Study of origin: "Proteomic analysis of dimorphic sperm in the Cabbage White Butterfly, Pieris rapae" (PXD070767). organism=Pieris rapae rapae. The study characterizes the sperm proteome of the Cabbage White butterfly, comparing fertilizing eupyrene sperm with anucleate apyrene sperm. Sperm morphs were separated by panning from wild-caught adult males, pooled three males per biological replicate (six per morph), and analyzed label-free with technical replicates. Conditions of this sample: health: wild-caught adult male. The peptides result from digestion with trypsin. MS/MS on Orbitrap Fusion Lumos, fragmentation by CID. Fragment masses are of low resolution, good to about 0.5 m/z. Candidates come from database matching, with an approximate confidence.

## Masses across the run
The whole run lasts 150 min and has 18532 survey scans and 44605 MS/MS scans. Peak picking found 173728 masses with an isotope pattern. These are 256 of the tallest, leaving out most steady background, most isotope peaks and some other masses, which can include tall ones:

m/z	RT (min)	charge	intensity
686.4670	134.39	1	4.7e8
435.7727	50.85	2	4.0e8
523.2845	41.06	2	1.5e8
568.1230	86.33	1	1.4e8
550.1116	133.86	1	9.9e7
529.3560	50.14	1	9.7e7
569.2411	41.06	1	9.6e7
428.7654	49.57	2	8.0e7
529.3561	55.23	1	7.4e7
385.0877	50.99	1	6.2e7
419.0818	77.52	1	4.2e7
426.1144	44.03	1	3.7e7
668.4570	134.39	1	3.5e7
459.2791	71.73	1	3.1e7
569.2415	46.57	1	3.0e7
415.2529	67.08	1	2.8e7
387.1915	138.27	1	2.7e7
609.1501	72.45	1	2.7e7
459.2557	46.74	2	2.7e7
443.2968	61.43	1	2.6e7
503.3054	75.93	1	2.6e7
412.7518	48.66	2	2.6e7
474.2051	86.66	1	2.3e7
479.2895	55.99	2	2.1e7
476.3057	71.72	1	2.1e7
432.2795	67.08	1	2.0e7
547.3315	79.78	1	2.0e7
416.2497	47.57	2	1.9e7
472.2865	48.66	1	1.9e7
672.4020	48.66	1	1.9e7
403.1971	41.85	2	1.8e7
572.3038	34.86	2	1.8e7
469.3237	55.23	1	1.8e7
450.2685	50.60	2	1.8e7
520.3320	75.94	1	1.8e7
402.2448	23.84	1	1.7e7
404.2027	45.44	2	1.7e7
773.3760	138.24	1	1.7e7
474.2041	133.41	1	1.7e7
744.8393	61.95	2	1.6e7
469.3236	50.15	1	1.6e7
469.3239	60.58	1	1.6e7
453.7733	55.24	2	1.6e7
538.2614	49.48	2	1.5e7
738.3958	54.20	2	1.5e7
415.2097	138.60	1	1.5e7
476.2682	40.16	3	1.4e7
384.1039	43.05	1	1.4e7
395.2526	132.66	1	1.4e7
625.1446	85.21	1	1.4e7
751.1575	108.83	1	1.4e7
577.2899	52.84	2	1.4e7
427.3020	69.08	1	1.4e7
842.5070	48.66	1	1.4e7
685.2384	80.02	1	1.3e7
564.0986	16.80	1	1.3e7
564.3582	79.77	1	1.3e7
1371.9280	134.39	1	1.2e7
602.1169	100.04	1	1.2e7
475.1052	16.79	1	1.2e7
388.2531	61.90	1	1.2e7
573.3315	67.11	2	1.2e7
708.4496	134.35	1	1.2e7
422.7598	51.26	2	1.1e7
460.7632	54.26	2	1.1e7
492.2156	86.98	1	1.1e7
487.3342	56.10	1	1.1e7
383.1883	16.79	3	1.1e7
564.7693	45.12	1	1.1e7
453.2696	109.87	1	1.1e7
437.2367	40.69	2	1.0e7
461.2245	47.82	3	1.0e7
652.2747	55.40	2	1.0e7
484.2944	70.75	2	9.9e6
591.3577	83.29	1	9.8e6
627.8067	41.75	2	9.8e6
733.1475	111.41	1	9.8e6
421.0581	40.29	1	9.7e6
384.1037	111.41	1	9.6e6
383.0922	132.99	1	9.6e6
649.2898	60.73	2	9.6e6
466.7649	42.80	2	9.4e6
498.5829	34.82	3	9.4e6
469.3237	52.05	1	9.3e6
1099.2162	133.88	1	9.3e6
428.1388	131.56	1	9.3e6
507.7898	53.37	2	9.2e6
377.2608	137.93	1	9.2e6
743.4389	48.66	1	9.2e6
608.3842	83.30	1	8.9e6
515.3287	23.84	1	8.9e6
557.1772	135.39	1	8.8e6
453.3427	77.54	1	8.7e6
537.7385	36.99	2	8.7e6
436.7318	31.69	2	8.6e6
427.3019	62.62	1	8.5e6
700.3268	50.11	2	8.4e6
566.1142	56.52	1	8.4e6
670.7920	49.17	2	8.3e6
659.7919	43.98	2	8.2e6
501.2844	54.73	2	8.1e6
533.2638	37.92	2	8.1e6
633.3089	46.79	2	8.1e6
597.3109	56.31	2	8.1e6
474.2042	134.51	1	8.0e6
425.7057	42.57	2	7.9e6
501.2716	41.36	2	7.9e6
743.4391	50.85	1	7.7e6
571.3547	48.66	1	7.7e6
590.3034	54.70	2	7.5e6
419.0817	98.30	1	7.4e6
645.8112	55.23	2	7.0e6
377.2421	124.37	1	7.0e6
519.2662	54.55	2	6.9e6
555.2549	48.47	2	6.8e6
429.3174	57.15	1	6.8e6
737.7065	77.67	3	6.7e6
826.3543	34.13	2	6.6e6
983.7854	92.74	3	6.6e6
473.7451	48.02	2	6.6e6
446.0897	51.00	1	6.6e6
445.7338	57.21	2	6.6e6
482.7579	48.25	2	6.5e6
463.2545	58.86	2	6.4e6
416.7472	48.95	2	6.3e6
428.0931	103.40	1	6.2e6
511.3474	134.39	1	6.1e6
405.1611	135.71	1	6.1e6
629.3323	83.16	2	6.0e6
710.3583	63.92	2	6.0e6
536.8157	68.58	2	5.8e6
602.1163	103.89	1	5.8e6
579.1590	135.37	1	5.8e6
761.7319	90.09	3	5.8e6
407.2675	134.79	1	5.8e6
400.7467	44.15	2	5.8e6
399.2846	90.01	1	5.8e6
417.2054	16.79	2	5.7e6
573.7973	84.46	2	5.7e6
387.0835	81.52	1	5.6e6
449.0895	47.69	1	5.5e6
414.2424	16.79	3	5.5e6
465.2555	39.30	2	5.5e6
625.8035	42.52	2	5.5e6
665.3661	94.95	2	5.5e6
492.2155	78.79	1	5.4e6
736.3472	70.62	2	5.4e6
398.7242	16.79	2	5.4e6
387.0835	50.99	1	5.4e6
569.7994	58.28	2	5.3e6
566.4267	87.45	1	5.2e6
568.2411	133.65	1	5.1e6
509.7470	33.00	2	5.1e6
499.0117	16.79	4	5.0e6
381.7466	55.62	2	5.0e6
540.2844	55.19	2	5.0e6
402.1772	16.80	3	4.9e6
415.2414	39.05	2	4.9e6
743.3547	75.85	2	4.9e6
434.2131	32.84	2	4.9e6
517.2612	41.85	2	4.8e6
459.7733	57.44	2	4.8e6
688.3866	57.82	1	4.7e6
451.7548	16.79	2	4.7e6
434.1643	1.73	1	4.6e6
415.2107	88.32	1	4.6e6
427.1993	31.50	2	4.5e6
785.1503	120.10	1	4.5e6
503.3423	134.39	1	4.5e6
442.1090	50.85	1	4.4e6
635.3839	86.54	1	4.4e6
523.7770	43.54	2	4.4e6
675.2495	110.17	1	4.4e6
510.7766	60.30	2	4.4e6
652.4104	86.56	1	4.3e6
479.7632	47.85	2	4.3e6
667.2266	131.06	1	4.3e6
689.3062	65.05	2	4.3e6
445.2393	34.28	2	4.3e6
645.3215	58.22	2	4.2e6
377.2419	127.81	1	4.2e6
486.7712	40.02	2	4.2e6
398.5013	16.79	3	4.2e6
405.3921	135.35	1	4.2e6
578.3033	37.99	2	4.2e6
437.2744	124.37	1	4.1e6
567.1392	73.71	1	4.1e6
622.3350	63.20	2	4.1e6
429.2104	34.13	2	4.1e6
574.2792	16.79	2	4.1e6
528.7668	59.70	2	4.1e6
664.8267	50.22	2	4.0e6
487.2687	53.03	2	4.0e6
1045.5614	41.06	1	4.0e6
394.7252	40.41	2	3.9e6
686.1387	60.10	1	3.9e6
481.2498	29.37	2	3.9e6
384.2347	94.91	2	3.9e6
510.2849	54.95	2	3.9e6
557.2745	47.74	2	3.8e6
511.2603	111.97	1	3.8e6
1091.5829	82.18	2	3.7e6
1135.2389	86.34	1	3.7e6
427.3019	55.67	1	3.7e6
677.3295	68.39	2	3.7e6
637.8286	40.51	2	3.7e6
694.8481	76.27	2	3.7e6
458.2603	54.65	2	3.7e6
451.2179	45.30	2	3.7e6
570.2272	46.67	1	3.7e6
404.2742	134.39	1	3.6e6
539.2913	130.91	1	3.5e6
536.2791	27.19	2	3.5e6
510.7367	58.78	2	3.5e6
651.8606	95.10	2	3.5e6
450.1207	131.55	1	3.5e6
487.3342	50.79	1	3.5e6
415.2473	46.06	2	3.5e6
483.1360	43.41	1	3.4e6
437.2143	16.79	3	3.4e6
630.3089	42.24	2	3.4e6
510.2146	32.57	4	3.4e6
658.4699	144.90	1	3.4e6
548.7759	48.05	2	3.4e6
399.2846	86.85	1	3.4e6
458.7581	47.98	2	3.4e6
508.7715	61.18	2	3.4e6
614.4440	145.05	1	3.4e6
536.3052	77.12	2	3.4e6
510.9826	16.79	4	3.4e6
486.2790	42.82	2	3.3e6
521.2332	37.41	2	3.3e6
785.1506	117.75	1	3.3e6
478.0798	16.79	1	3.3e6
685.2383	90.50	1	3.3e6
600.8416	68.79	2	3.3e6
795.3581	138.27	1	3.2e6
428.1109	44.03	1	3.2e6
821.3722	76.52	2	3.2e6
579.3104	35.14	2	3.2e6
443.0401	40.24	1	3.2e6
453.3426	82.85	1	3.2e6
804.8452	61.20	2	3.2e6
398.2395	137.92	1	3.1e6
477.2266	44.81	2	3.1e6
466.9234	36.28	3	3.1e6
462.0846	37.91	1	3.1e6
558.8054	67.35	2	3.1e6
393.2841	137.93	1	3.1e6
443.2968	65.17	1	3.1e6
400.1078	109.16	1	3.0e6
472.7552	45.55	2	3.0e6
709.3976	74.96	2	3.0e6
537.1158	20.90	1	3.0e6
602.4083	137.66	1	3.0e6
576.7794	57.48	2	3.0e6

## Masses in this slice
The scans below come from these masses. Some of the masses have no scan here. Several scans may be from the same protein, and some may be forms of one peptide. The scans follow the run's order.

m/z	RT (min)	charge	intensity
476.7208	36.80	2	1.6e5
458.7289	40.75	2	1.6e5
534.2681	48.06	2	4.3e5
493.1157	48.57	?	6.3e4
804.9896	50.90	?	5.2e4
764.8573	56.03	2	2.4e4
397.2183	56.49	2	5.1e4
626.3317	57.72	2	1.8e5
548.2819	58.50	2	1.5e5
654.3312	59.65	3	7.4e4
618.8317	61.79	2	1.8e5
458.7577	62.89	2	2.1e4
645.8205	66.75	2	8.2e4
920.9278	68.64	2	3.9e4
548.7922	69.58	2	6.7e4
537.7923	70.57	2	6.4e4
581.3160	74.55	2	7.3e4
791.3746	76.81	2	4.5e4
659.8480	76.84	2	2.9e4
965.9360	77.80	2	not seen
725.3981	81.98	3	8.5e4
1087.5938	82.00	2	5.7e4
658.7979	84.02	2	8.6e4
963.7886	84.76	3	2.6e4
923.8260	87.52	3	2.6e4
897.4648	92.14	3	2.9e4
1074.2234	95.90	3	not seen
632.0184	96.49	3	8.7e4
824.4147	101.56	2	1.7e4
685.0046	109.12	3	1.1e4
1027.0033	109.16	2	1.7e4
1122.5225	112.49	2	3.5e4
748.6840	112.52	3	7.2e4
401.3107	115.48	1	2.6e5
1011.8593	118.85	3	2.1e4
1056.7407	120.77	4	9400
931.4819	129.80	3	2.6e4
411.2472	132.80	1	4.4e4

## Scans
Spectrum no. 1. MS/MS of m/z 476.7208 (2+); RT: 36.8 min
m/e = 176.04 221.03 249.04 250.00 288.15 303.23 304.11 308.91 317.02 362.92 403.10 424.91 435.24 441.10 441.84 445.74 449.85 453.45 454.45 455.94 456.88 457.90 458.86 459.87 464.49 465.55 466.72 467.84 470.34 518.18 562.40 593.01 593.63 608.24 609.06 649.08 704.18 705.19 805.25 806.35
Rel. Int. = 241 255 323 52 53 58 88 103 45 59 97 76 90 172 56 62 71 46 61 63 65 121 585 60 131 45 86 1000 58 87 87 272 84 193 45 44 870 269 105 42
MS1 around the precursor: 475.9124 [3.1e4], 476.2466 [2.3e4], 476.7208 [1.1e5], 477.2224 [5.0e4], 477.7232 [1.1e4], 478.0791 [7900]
Candidates, best first:
  FTGEDVER (confidence 75%)
Assignments:
mz,ion
221.03,a2
249.04,b2
288.15,b3-H2O
304.11,y2
403.10,y3 or y7^2
435.24,b4
467.84,precursor-H2O^2
518.18,y4
649.08,b6
704.18,y6
705.19,y6+i
805.25,y7
806.35,y7+i

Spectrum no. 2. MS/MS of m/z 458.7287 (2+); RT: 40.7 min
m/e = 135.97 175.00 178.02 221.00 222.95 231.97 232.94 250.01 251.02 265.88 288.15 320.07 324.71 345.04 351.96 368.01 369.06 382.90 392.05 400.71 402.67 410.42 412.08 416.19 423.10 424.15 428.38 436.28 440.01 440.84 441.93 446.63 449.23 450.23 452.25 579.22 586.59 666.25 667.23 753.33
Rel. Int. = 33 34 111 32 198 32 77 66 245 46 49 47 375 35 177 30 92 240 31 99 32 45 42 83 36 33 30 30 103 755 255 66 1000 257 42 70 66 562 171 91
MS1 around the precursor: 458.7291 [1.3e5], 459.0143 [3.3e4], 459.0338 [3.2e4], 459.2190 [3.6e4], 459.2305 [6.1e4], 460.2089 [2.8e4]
Candidates, best first:
  YSSYQLR (confidence 99%)
Assignments:
mz,ion
175.00,y1
222.95,a2
232.94,b2-H2O
251.02,b2
288.15,y2
320.07,b3-H2O
324.71,y5-H2O^2
416.19,y3
449.23,precursor-H2O^2
579.22,y4
666.25,y5
667.23,y5+i
753.33,y6

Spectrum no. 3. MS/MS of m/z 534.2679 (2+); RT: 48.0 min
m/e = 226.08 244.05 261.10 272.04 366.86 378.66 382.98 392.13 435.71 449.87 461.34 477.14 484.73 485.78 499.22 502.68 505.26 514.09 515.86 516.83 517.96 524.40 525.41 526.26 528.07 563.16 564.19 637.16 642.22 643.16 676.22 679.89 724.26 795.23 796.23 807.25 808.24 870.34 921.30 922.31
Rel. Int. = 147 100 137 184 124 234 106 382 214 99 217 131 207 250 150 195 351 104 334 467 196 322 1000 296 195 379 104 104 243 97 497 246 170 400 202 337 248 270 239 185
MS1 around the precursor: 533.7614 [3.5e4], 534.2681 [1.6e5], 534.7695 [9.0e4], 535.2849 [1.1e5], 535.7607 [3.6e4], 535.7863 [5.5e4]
Candidates, best first:
  SGDFRLMNK (confidence 65%)
Assignments:
mz,ion
244.05,y2-NH3
261.10,y2
392.13,y3
505.26,y4
525.41,precursor-H2O^2
563.16,b5
564.19,b5+i
676.22,b6
807.25,b7
921.30,b8

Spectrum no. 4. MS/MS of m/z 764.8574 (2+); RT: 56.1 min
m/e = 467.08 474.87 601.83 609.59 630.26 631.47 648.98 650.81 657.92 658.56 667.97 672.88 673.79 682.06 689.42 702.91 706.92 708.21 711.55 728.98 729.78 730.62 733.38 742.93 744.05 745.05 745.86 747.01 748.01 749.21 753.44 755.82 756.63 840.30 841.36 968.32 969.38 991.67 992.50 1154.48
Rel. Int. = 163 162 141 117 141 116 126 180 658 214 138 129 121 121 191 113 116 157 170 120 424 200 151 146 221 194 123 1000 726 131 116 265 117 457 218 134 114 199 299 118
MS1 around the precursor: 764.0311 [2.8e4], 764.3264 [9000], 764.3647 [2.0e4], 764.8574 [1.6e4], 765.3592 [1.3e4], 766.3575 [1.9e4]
Candidates, best first:
  TLC(+57.02)GEQPIYYER (confidence 99%)
Assignments:
mz,ion
467.08,y3
630.26,y4
657.92,y10^2
755.82,precursor-H2O^2
840.30,y6
841.36,y6+i
968.32,y7
1154.48,y9

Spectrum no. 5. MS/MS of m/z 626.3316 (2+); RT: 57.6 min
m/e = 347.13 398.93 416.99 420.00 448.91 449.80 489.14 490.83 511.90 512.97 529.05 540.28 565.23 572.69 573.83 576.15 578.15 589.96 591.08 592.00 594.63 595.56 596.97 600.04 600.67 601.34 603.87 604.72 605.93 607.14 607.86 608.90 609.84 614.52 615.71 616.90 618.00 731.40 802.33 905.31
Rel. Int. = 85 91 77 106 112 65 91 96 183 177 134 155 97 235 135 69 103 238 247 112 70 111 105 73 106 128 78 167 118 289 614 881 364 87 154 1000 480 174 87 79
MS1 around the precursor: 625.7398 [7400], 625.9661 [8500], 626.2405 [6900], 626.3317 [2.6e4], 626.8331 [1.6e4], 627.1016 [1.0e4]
Candidates, best first:
  ATYNALEAASIK (confidence 99%)
Assignments:
mz,ion
347.13,y3
489.14,y5
540.28,y10^2
591.08,y11^2
601.34,y6-NH3
616.90,precursor-H2O^2
731.40,y7
802.33,y8
905.31,b9

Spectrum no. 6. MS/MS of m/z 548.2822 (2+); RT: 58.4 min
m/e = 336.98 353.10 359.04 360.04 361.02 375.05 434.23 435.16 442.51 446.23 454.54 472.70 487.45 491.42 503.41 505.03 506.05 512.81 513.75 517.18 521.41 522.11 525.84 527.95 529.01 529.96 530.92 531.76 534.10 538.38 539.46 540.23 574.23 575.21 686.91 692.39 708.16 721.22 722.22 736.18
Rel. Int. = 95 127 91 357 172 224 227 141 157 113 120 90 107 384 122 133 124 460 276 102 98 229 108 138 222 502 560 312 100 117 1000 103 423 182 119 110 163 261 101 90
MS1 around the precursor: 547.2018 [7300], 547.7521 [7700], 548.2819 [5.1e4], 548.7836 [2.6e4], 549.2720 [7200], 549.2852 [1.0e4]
Candidates, best first:
  NPYFGATIGR (confidence 98%)
Assignments:
mz,ion
375.05,b3
446.23,y4
491.42,y9^2
505.03,b4-NH3
517.18,y5
522.11,b4
539.46,precursor-H2O^2
574.23,y6
575.21,y6+i
721.22,y7
722.22,y7+i

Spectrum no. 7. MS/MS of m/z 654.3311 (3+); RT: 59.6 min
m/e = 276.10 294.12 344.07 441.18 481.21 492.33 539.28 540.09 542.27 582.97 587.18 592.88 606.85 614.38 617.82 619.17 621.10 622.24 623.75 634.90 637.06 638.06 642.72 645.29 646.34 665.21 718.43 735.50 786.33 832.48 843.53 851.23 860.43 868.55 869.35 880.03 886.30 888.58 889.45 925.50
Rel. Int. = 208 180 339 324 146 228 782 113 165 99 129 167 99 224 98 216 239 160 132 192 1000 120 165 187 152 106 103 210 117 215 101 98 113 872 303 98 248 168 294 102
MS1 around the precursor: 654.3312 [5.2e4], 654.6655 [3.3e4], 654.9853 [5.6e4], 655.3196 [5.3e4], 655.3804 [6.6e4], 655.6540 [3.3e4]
Candidates, best first:
  IAIDLNDKEQSLETDTR (confidence 99%)
Assignments:
mz,ion
276.10,y2
441.18,y11^3
492.33,y4
614.38,b11^2
621.10,y5
718.43,y12^2
735.50,b13^2
786.33,b14^2
832.48,y14^2
843.53,b15^2

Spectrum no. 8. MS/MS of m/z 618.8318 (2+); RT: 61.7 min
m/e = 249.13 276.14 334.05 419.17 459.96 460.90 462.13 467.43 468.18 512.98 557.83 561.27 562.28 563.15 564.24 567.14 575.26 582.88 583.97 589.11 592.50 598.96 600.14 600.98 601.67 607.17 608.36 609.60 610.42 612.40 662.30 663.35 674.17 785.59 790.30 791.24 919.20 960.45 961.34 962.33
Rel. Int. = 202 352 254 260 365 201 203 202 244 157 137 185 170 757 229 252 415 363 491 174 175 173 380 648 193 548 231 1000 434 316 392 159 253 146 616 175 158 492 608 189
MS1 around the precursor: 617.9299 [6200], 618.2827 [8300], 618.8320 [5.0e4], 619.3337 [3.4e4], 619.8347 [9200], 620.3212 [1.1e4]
Candidates, best first:
  LYGLQVTADTR (confidence 99%)
Assignments:
mz,ion
249.13,a2
276.14,y2
334.05,b3
419.17,a4
462.13,y4
563.15,y5
564.24,y5+i
575.26,b5
609.60,precursor-H2O^2
662.30,y6
663.35,y6+i
674.17,b6
790.30,y7
791.24,y7+i
960.45,y9
961.34,b9
962.33,b9+i

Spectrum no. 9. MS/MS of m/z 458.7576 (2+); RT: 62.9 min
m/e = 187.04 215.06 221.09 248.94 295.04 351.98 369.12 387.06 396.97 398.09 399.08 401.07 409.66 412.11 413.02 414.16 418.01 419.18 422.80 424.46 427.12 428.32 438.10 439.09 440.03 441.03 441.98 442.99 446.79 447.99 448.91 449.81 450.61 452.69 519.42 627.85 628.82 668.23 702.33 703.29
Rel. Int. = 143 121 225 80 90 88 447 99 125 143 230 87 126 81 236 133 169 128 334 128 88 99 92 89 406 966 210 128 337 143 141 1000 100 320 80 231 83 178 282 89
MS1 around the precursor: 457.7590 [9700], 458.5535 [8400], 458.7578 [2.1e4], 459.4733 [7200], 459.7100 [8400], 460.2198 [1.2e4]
Candidates, best first:
  DVATEILR (confidence 25%)
Assignments:
mz,ion
187.04,a2
215.06,b2
351.98,y6^2
369.12,b4-H2O
387.06,b4
449.81,precursor-H2O^2
702.33,y6
703.29,y6+i

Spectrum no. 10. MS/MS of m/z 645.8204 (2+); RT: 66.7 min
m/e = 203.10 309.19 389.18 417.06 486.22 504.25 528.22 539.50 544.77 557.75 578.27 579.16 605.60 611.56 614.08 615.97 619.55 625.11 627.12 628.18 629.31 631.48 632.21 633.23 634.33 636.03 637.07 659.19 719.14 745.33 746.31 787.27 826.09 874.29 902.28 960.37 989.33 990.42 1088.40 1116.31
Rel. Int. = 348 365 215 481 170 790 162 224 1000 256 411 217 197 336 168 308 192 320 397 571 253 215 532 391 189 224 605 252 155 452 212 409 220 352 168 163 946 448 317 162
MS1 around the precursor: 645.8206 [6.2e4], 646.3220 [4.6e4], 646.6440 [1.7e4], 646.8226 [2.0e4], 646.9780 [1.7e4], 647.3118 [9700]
Candidates, best first:
  MAVDELQDTLR (confidence 99%)
Assignments:
mz,ion
203.10,b2
389.18,y3
417.06,b4
486.22,y4-H2O or y8-H2O^2
504.25,y4
528.22,b5-H2O
544.77,y9^2
632.21,y5
637.07,precursor-H2O^2
659.19,b6
745.33,y6
746.31,y6+i
787.27,b7
874.29,y7
902.28,b8
989.33,y8
990.42,y8+i
1088.40,y9
1116.31,b10

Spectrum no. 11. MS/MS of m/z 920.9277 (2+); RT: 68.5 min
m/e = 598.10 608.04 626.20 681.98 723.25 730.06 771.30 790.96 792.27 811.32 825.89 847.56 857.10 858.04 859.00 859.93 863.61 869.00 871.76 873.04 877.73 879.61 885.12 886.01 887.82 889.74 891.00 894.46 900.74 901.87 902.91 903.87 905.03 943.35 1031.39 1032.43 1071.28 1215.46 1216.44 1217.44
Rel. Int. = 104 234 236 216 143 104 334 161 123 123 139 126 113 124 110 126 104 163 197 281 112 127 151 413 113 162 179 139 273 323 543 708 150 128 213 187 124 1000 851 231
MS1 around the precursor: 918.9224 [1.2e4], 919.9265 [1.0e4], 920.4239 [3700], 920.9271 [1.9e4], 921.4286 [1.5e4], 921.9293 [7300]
Candidates, best first:
  LSDYFPSPYPNENAAR (confidence 90%)
Assignments:
mz,ion
626.20,b5
681.98,y12^2
723.25,b6
771.30,y7
792.27,b7-H2O
1031.39,y9
1215.46,y11
1216.44,y11+i

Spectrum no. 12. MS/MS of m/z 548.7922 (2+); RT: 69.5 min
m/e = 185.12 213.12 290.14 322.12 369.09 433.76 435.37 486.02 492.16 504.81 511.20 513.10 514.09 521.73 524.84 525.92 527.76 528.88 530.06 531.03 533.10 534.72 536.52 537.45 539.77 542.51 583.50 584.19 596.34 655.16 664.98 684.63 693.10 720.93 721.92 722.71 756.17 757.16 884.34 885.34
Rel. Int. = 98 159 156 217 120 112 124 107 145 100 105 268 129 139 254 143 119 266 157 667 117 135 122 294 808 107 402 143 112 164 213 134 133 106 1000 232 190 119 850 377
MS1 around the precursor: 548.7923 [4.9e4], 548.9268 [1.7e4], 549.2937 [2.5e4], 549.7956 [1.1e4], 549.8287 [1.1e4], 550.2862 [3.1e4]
Candidates, best first:
  IVGATAFDFR (confidence 99%)
Assignments:
mz,ion
185.12,a2
213.12,b2
322.12,y2
492.16,y9^2
513.10,b6
539.77,precursor-H2O^2
584.19,y4
655.16,y5
756.17,y6
757.16,y6+i
884.34,y8
885.34,y8+i

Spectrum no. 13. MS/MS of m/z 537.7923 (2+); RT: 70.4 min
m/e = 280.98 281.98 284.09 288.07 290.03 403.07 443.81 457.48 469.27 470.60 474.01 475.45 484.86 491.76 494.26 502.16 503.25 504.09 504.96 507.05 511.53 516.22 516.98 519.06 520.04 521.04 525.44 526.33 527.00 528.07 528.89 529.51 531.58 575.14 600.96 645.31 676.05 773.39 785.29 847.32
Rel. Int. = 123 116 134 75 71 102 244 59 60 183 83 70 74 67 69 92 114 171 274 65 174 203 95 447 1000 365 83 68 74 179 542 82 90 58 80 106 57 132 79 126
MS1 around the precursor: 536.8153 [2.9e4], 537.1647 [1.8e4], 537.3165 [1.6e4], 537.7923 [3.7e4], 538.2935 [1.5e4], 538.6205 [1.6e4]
Candidates, best first:
  STLQELLDR (confidence 99%)
Assignments:
mz,ion
284.09,b3-H2O
290.03,y2
403.07,y3
443.81,y7^2
494.26,y8^2
516.22,y4
528.89,precursor-H2O^2
645.31,y5
773.39,y6
785.29,b7

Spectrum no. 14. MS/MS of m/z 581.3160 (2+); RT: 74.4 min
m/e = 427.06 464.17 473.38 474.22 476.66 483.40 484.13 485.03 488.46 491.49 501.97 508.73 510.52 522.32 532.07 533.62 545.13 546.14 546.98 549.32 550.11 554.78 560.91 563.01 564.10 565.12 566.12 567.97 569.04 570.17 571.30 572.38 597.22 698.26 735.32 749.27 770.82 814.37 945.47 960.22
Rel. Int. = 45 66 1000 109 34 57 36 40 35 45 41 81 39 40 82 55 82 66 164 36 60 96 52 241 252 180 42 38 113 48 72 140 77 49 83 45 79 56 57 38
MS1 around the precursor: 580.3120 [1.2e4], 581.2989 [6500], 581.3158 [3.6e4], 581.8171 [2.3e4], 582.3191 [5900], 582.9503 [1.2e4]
Candidates, best first:
  TDPLGLTFAAR (confidence 99%)
Assignments:
mz,ion
427.06,b4
464.17,y4
473.38,y9^2
484.13,b5
572.38,precursor-H2O^2
597.22,b6
698.26,b7
735.32,y7
945.47,y9

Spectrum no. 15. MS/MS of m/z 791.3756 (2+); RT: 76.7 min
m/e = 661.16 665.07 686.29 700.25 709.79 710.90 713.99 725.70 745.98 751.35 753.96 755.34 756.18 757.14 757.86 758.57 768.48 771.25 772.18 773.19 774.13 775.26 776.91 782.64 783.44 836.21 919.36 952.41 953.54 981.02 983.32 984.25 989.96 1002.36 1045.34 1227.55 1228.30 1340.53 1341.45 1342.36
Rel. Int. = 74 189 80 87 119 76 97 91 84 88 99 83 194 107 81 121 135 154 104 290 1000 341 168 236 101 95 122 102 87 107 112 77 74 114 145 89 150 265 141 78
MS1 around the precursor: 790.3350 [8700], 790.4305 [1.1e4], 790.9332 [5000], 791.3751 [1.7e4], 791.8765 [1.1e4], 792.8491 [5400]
Candidates, best first:
  LQIDEFQDDFSPK (confidence 50%)
Assignments:
mz,ion
782.64,precursor-H2O^2
836.21,y7
983.32,y8
984.25,y8+i
1227.55,y10
1340.53,y11
1341.45,y11+i

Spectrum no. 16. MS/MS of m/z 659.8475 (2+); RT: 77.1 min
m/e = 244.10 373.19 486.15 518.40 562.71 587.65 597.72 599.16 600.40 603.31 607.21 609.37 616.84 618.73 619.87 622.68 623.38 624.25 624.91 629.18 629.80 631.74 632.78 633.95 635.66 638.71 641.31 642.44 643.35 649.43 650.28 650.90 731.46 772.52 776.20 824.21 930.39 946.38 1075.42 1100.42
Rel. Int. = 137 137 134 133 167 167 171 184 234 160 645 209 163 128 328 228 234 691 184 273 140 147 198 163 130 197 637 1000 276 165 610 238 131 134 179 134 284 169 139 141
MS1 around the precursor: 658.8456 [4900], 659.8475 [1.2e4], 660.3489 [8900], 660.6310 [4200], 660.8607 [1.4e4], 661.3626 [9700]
Candidates, best first:
  AFGIESDILEPK (confidence 99%)
Assignments:
mz,ion
244.10,y2
373.19,y3
486.15,y4
518.40,b5
599.16,y5
624.25,y11^2
650.90,precursor-H2O^2
930.39,y8
946.38,b9
1075.42,b10
1100.42,y10

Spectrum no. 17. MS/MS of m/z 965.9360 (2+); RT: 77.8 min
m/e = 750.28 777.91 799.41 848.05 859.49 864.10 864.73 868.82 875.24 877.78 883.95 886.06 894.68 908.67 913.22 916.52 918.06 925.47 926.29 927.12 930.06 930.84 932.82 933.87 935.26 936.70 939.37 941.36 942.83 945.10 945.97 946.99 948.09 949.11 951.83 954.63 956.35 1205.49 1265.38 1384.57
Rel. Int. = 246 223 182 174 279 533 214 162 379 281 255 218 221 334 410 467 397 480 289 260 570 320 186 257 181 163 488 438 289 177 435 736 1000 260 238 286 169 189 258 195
Candidates, best first:
  GSIDSSWDGLYESVNSSK (confidence 60%)
Assignments:
mz,ion
750.28,y7
913.22,y8
1384.57,y12

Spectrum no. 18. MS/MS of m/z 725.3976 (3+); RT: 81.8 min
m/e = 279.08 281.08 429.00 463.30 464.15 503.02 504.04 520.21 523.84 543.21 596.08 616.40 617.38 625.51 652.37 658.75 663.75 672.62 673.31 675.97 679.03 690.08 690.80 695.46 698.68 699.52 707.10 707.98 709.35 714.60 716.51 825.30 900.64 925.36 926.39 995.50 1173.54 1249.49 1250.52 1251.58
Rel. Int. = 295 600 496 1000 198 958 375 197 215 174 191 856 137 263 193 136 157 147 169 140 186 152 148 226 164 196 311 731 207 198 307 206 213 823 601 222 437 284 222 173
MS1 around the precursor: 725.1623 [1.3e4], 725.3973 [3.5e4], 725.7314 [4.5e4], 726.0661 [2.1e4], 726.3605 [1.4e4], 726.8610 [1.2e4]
Candidates, best first:
  GQPVVDTGAPITIPVGEPTLGR (confidence 90%)
Assignments:
mz,ion
463.30,y9^2 or b5-H2O
543.21,y5
596.08,b6
616.40,b13-H2O^2
625.51,b13^2
825.30,b9
925.36,y9
926.39,y9+i
995.50,y20^2
1249.49,b13
1250.52,b13+i

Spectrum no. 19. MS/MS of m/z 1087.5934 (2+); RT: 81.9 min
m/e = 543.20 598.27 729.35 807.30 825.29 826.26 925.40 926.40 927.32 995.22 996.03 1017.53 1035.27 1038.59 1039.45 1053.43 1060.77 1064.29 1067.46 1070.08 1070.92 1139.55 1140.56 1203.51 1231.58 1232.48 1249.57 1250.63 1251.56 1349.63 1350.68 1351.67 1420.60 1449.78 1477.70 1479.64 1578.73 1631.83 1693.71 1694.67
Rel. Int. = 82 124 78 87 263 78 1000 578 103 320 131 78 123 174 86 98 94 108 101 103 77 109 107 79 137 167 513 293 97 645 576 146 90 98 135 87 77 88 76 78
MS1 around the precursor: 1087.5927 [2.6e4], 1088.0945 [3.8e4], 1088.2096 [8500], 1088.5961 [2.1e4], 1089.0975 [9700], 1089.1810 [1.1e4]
Same neutral mass as scan 18, in a different charge state and at about the same time. Shared peaks include that scan's b9, b13, y5, y9 and y20^2.
Candidates, best first:
  GQPVVDTGAPITIPVGEPTLGR (confidence 99%)
Assignments:
mz,ion
543.20,y5
729.35,y7
807.30,b9-H2O
825.29,b9
826.26,b9+i
925.40,y9
926.40,y9+i
995.22,y20^2
1017.53,b11-H2O
1038.59,y10
1039.45,y10+i
1139.55,y11
1231.58,b13-H2O
1232.48,b13-NH3
1249.57,b13
1250.63,b13+i
1349.63,y13
1350.68,y13+i
1420.60,y14
1477.70,y15
1578.73,y16
1631.83,b17
1693.71,y17
1694.67,y17+i

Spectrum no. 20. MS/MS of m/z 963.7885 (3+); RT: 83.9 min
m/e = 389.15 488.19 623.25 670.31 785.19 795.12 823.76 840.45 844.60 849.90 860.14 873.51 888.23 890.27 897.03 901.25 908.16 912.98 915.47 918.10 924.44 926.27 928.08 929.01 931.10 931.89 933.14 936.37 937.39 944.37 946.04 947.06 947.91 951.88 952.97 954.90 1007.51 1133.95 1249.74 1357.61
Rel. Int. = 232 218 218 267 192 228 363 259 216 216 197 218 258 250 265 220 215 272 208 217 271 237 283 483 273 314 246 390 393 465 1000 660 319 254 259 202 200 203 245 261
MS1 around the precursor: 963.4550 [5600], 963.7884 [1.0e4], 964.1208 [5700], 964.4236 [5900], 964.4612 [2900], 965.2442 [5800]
Candidates, best first: unknown

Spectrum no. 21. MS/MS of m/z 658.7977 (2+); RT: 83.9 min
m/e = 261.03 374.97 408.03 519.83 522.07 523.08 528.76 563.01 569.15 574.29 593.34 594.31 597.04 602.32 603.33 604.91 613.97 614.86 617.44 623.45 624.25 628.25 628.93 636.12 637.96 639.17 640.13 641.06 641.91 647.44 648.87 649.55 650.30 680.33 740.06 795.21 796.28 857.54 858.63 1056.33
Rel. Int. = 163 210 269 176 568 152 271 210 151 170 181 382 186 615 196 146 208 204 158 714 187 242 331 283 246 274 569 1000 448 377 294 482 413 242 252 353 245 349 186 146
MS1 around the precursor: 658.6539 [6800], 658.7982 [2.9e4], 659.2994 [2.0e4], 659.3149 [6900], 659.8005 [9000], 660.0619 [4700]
Candidates, best first:
  (+42.01)-AFNFDSGQFNK (confidence 99%)
Assignments:
mz,ion
261.03,y2 or b2
374.97,b3
408.03,y3
522.07,b4
523.08,b4+i
528.76,y9^2
593.34,y5 or y10-H2O^2
602.32,y10^2
649.55,precursor-H2O^2
680.33,y6
795.21,y7
1056.33,y9 or b9

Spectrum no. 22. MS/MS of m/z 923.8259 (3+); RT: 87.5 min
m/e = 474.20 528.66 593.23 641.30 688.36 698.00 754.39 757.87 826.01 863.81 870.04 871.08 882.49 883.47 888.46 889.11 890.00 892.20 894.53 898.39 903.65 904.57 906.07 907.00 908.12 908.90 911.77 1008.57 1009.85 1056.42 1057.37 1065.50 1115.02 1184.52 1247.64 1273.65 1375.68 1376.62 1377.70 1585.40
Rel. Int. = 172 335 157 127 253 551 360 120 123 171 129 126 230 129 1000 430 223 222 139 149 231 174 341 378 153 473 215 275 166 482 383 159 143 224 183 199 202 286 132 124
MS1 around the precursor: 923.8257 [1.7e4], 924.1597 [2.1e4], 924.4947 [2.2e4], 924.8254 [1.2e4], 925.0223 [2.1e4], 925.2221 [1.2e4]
Candidates, best first:
  TQQAIVLSLYEEPIQPQQAASVVEK (confidence 45%)
  TQQAIVISLYEEPIQPQQAASVVEK (confidence 45%)
Mass alone cannot separate the I and L versions.
Assignments for the first candidate:
mz,ion
474.20,y4
528.66,y10^2
593.23,y11^2
641.30,b6
688.36,b12^2
698.00,y13^2
754.39,b7
906.07,b16^2
908.90,y16^2
1008.57,y18^2
1056.42,y10
1057.37,y10+i
1065.50,y19^2
1115.02,y20^2
1184.52,y11
1247.64,b23^2
1375.68,b12

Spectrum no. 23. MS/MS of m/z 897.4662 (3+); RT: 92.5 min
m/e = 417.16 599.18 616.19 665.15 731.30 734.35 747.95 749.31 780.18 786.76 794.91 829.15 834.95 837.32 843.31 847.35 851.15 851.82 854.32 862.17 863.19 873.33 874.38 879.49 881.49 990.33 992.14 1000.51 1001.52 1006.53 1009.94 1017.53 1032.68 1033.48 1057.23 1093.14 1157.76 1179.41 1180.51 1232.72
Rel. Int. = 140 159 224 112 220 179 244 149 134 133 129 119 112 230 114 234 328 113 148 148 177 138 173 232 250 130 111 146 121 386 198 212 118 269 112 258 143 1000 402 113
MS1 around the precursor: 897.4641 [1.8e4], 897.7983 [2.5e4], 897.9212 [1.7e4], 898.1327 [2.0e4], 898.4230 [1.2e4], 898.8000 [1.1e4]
Candidates, best first:
  TLYISGVLGLDQQAQLVC(+57.02)GGAEAQAK (confidence 90%)
Assignments:
mz,ion
417.16,y4
731.30,y8
734.35,b7
780.18,y15^2
794.91,b15^2
837.32,y16^2
847.35,b8
851.15,b16^2
873.33,y9-H2O
990.33,y10
1017.53,b10
1057.23,y21^2

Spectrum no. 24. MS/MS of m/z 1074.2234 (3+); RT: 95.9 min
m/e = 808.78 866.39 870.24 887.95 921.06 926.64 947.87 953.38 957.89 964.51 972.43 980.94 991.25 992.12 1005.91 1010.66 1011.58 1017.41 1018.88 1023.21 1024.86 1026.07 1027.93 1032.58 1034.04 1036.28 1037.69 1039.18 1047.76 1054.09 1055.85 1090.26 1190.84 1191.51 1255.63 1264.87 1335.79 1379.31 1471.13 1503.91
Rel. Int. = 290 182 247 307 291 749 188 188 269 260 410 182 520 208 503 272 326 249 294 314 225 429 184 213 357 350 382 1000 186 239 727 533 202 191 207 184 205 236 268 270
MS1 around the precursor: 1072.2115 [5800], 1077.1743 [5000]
Candidates, best first: none found

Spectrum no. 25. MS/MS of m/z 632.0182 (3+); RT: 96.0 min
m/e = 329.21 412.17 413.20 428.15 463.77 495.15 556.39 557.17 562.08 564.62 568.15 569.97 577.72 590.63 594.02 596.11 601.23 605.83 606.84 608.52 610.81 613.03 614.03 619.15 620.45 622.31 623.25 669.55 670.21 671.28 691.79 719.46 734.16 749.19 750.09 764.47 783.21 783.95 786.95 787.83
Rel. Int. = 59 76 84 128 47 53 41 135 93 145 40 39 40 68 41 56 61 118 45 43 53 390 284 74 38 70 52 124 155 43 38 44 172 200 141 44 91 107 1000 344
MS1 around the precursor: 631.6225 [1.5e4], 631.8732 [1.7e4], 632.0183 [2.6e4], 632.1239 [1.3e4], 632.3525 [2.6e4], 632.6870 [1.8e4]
Candidates, best first:
  FDKDLPPILNALEVPGR (confidence 90%)
Assignments:
mz,ion
329.21,y3
428.15,y4
463.77,b8^2
557.17,y5
601.23,b5-H2O
613.03,b11^2
619.15,b5
669.55,b12^2
670.21,y6
671.28,y6+i
734.16,b13^2
783.21,b14^2

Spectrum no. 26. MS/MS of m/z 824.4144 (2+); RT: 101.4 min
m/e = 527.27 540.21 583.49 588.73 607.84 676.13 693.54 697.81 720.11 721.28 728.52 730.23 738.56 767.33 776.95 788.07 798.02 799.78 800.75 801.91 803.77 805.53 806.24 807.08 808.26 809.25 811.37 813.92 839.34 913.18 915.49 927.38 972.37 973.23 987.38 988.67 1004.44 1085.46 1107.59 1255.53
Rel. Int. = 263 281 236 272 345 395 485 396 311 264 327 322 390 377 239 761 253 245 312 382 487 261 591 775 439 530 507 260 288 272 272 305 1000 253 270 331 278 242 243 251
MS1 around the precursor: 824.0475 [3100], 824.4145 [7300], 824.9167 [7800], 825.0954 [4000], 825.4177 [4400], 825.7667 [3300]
Candidates, best first:
  STGFGLIYDTLDFAK (confidence 90%)
Assignments:
mz,ion
676.13,b7
730.23,y13^2
809.25,y7
839.34,b8
972.37,y8
973.23,y8+i
1085.46,y9
1255.53,y11

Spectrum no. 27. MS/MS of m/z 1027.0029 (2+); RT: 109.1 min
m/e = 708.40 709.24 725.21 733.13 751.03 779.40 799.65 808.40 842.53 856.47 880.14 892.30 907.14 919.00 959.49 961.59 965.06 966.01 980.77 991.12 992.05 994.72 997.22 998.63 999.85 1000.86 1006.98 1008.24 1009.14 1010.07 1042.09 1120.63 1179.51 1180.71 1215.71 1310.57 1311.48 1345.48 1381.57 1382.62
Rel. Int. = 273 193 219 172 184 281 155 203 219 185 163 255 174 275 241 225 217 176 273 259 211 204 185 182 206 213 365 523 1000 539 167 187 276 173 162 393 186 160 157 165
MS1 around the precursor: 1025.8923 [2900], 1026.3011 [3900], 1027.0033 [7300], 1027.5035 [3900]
Candidates, best first:
  EGIADWAMGETLAYGSLLR (confidence 90%)
Assignments:
mz,ion
708.40,y6
725.21,b7-H2O
779.40,y7
892.30,y8
1179.51,y11
1180.71,y11+i
1310.57,y12
1311.48,y12+i
1345.48,b13
1381.57,y13
1382.62,y13+i

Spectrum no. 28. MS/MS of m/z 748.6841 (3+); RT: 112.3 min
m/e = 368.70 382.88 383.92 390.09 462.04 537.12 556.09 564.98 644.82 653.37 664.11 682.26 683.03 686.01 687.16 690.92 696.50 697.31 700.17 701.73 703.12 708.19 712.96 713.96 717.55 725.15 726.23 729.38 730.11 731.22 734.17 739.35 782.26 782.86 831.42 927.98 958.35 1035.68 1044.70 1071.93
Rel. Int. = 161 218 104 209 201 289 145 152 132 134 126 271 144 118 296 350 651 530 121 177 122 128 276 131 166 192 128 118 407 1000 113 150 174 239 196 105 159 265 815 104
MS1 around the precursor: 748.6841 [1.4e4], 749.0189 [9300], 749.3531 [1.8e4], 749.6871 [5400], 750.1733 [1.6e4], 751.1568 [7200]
Candidates, best first:
  GVPDDVVAGFDTLEEYFQSR (confidence 99%)
Assignments:
mz,ion
390.09,y3
537.12,y4 or b11^2
682.26,b7
700.17,y5
708.19,b14^2
782.26,a9 or y13^2
831.42,y14^2
927.98,b17^2
958.35,y7
1044.70,y18^2

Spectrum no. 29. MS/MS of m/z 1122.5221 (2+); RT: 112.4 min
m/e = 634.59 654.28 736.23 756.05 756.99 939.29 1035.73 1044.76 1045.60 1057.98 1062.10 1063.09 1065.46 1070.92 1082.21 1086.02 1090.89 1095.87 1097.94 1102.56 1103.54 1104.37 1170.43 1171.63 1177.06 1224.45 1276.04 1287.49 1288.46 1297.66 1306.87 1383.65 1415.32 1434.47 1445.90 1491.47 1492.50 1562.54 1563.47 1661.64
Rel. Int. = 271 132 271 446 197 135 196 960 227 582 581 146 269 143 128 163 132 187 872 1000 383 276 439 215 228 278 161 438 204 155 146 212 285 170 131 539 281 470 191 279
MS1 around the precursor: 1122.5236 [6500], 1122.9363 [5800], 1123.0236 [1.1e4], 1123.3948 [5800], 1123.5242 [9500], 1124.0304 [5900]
Candidates, best first:
  GVPDDVVAGFDTLEEYFQSR (confidence 90%)
Assignments:
mz,ion
654.28,a7
939.29,b10-H2O
1044.76,y18^2
1287.49,y10
1288.46,y10+i
1415.32,b14
1434.47,y11
1491.47,y12
1492.50,y12+i
1562.54,y13
1563.47,y13+i
1661.64,y14

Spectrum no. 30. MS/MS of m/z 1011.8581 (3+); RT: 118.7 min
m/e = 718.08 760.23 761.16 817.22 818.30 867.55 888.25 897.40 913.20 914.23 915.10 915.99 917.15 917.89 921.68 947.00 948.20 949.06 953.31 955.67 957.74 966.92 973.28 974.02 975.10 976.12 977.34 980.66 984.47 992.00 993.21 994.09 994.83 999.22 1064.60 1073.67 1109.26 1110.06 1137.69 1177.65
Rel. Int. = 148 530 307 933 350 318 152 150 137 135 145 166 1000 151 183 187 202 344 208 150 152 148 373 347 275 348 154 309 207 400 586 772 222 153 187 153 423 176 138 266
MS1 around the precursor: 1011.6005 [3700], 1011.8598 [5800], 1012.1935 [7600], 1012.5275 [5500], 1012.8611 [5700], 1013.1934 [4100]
Candidates, best first:
  LPLGAAVEIEAIALSGDLVIAEAGPC(+57.02)PC(+57.02)AR (confidence 60%)
Assignments:
mz,ion
760.23,y6
761.16,y6+i
817.22,y7
818.30,y7+i
867.55,b18^2
888.25,y8
917.15,b19^2
974.02,b20^2
1064.60,b11 or b22-H2O^2
1073.67,b22^2
1109.26,b23^2
1137.69,b24^2
1177.65,b12

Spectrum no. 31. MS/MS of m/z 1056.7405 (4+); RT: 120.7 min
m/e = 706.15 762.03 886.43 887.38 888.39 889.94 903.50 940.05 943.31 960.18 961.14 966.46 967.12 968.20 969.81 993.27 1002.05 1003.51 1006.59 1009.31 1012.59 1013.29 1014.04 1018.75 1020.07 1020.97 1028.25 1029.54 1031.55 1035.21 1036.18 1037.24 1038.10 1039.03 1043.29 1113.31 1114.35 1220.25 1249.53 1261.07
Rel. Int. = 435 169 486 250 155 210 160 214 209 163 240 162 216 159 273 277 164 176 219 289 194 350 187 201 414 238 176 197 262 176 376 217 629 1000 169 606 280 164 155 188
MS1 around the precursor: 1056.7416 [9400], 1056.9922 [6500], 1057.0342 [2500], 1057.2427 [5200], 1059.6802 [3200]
Candidates, best first:
  EGQNYNPYFPGGAISMAQVLFDEAAEYTDGTPATASQLAK isolated at M+1 (confidence 30%)
  EGQNYNPYFPGGAISMAQ(+0.98)VLFDEAAEYTDGTPATASQLAK (confidence 15%)
  EGQNYN(+0.98)PYFPGGAISMAQVLFDEAAEYTDGTPATASQLAK (confidence 5%)
  EGQN(+0.98)YNPYFPGGAISMAQVLFDEAAEYTDGTPATASQLAK (confidence 5%)
A deamidated peptide is hard to tell from a heavier isotope of the unmodified one.
Assignments for the first candidate:
mz,ion
706.15,b6
886.43,y9
887.38,y9+i
966.46,b8
1043.29,y20^2
1113.31,b9
1114.35,b9+i
1249.53,y24^2 or b11-H2O

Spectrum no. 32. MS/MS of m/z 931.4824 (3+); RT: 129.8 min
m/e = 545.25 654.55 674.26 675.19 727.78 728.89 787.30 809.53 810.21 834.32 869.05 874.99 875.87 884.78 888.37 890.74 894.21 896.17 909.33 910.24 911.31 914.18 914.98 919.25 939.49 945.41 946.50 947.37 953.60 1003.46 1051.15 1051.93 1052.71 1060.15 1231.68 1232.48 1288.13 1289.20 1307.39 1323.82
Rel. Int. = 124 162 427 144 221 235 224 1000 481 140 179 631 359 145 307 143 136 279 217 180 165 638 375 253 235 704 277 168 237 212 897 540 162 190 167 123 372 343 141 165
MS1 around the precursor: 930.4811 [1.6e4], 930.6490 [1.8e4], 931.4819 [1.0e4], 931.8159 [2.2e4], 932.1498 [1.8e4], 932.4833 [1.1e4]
Candidates, best first:
  ILAGELDNIPEAAFYMVGTIEDVIAK (confidence 90%)
Assignments:
mz,ion
545.25,y5
654.55,b13^2
674.26,y6
675.19,y6+i
727.78,b14^2
787.30,y7
809.53,b15^2
874.99,b16^2
888.37,y8
939.49,b9
945.41,y9
946.50,y9+i
1003.46,b19^2
1051.15,b20-H2O^2
1060.15,b20^2
1231.68,b23^2
1288.13,b24^2
1323.82,b25^2

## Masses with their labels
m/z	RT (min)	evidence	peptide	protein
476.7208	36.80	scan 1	FTGEDVER (uncertain)	2-oxoglutarate dehydrogenase, mitochondrial (A0A821RSF8), if the peptide is right
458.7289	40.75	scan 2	YSSYQLR	Tektin (A0A9P0T5T9)
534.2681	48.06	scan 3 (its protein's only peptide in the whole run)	SGDFRLMNK (uncertain)	Dynein heavy chain, cytoplasmic (A0A9P0XG21), if the peptide is right (rests on one peptide)
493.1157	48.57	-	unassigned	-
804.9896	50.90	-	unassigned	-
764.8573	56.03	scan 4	TLC(+57.02)GEQPIYYER	FAD/NAD(P)-binding domain-containing protein (A0A9P0X4B3)
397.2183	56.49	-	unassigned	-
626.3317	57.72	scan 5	ATYNALEAASIK	Tektin (A0A9P0T5T9)
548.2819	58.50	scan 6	NPYFGATIGR	Galactose mutarotase (A0A821LA76)
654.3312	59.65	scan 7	IAIDLNDKEQSLETDTR	Tektin (A0A9P0T5T9)
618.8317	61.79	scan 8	LYGLQVTADTR	Tektin (A0A9P0T5T9)
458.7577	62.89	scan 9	DVATEILR (only a guess)	FAD/NAD(P)-binding domain-containing protein (A0A9P0X4B3), if the peptide is right
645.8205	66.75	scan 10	MAVDELQDTLR	Tektin (A0A9P0T5T9)
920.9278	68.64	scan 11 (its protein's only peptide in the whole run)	LSDYFPSPYPNENAAR	Cytochrome c1, heme protein, mitochondrial (A0A9P0TIH6) (rests on one peptide)
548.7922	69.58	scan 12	IVGATAFDFR	Galactose mutarotase (A0A821LA76)
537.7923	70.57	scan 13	STLQELLDR	Tektin (A0A9P0T5T9)
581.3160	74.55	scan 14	TDPLGLTFAAR	2-oxoglutarate dehydrogenase, mitochondrial (A0A821RSF8)
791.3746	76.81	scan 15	LQIDEFQDDFSPK (uncertain)	2-oxoglutarate dehydrogenase, mitochondrial (A0A821RSF8), if the peptide is right
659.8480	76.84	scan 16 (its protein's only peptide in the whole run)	AFGIESDILEPK	Sarcosine dehydrogenase, mitochondrial (A0A9P0X8N7) (rests on one peptide)
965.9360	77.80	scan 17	GSIDSSWDGLYESVNSSK (uncertain)	2-oxoglutarate dehydrogenase, mitochondrial (A0A821RSF8), if the peptide is right
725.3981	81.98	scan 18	GQPVVDTGAPITIPVGEPTLGR	ATP synthase subunit beta (A0A821L3U9)
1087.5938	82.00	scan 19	GQPVVDTGAPITIPVGEPTLGR	ATP synthase subunit beta (A0A821L3U9)
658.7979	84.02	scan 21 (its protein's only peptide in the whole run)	(+42.01)-AFNFDSGQFNK	Cilia- and flagella-associated protein 126 (A0A9P0TLZ8) (rests on one peptide)
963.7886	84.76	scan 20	unassigned	-
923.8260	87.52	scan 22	TQQAIVLSLYEEPIQPQQAASVVEK (I or L uncertain)	Profilin (A0A9P0T3U6)
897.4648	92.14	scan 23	TLYISGVLGLDQQAQLVC(+57.02)GGAEAQAK	Uncharacterized protein (A0A821VIG7)
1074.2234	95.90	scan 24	unassigned	-
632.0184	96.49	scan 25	FDKDLPPILNALEVPGR	ATP synthase subunit beta (A0A821L3U9)
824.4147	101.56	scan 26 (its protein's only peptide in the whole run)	STGFGLIYDTLDFAK	40S ribosomal protein S24 (A0A9P0SNM3) (rests on one peptide)
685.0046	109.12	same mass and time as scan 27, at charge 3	EGIADWAMGETLAYGSLLR	a variant or close relative of 2-oxoglutarate dehydrogenase, mitochondrial (A0A821RSF8)
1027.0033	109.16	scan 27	EGIADWAMGETLAYGSLLR	a variant or close relative of 2-oxoglutarate dehydrogenase, mitochondrial (A0A821RSF8)
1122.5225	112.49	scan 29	GVPDDVVAGFDTLEEYFQSR	Galactose mutarotase (A0A821LA76)
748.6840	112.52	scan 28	GVPDDVVAGFDTLEEYFQSR	Galactose mutarotase (A0A821LA76)
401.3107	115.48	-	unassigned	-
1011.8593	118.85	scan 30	LPLGAAVEIEAIALSGDLVIAEAGPC(+57.02)PC(+57.02)AR (uncertain)	Uncharacterized protein (A0A821VIG7), if the peptide is right
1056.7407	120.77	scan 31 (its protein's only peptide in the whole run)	EGQNYNPYFPGGAISMAQVLFDEAAEYTDGTPATASQLAK isolated at M+1 (only a guess)	Cytochrome c1, heme protein, mitochondrial (A0A9P0TIH6), if the peptide is right (rests on one peptide)
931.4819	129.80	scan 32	ILAGELDNIPEAAFYMVGTIEDVIAK	ATP synthase subunit beta (A0A821L3U9)
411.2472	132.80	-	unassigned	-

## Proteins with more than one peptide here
- Scans 2, 5, 7, 8, 10 and 13: 6 peptides of Tektin (PIBRA_LOCUS2285, A0A9P0T5T9, Pieris brassicae). These scans cover residues 23-33, 42-48, 78-86, 230-240 and 363-391 of its 425 residues.
- Scans 6, 12, 28 and 29: 3 peptides of Galactose mutarotase (PMACD_LOCUS469, A0A821LA76, Pieris macdunnoughi). These scans cover residues 119-148 and 291-300 of its 474 residues.
- Scans 14 and 27: 2 peptides of 2-oxoglutarate dehydrogenase, mitochondrial (PMACD_LOCUS6405, A0A821RSF8, Pieris macdunnoughi) or of its close relatives. Scans 1, 15 and 17 may belong here too.
- Scans 18, 19, 25 and 32: 3 peptides of ATP synthase subunit beta (PMACD_LOCUS273, A0A821L3U9, Pieris macdunnoughi). These scans cover residues 126-142, 173-194 and 545-570 of its 577 residues.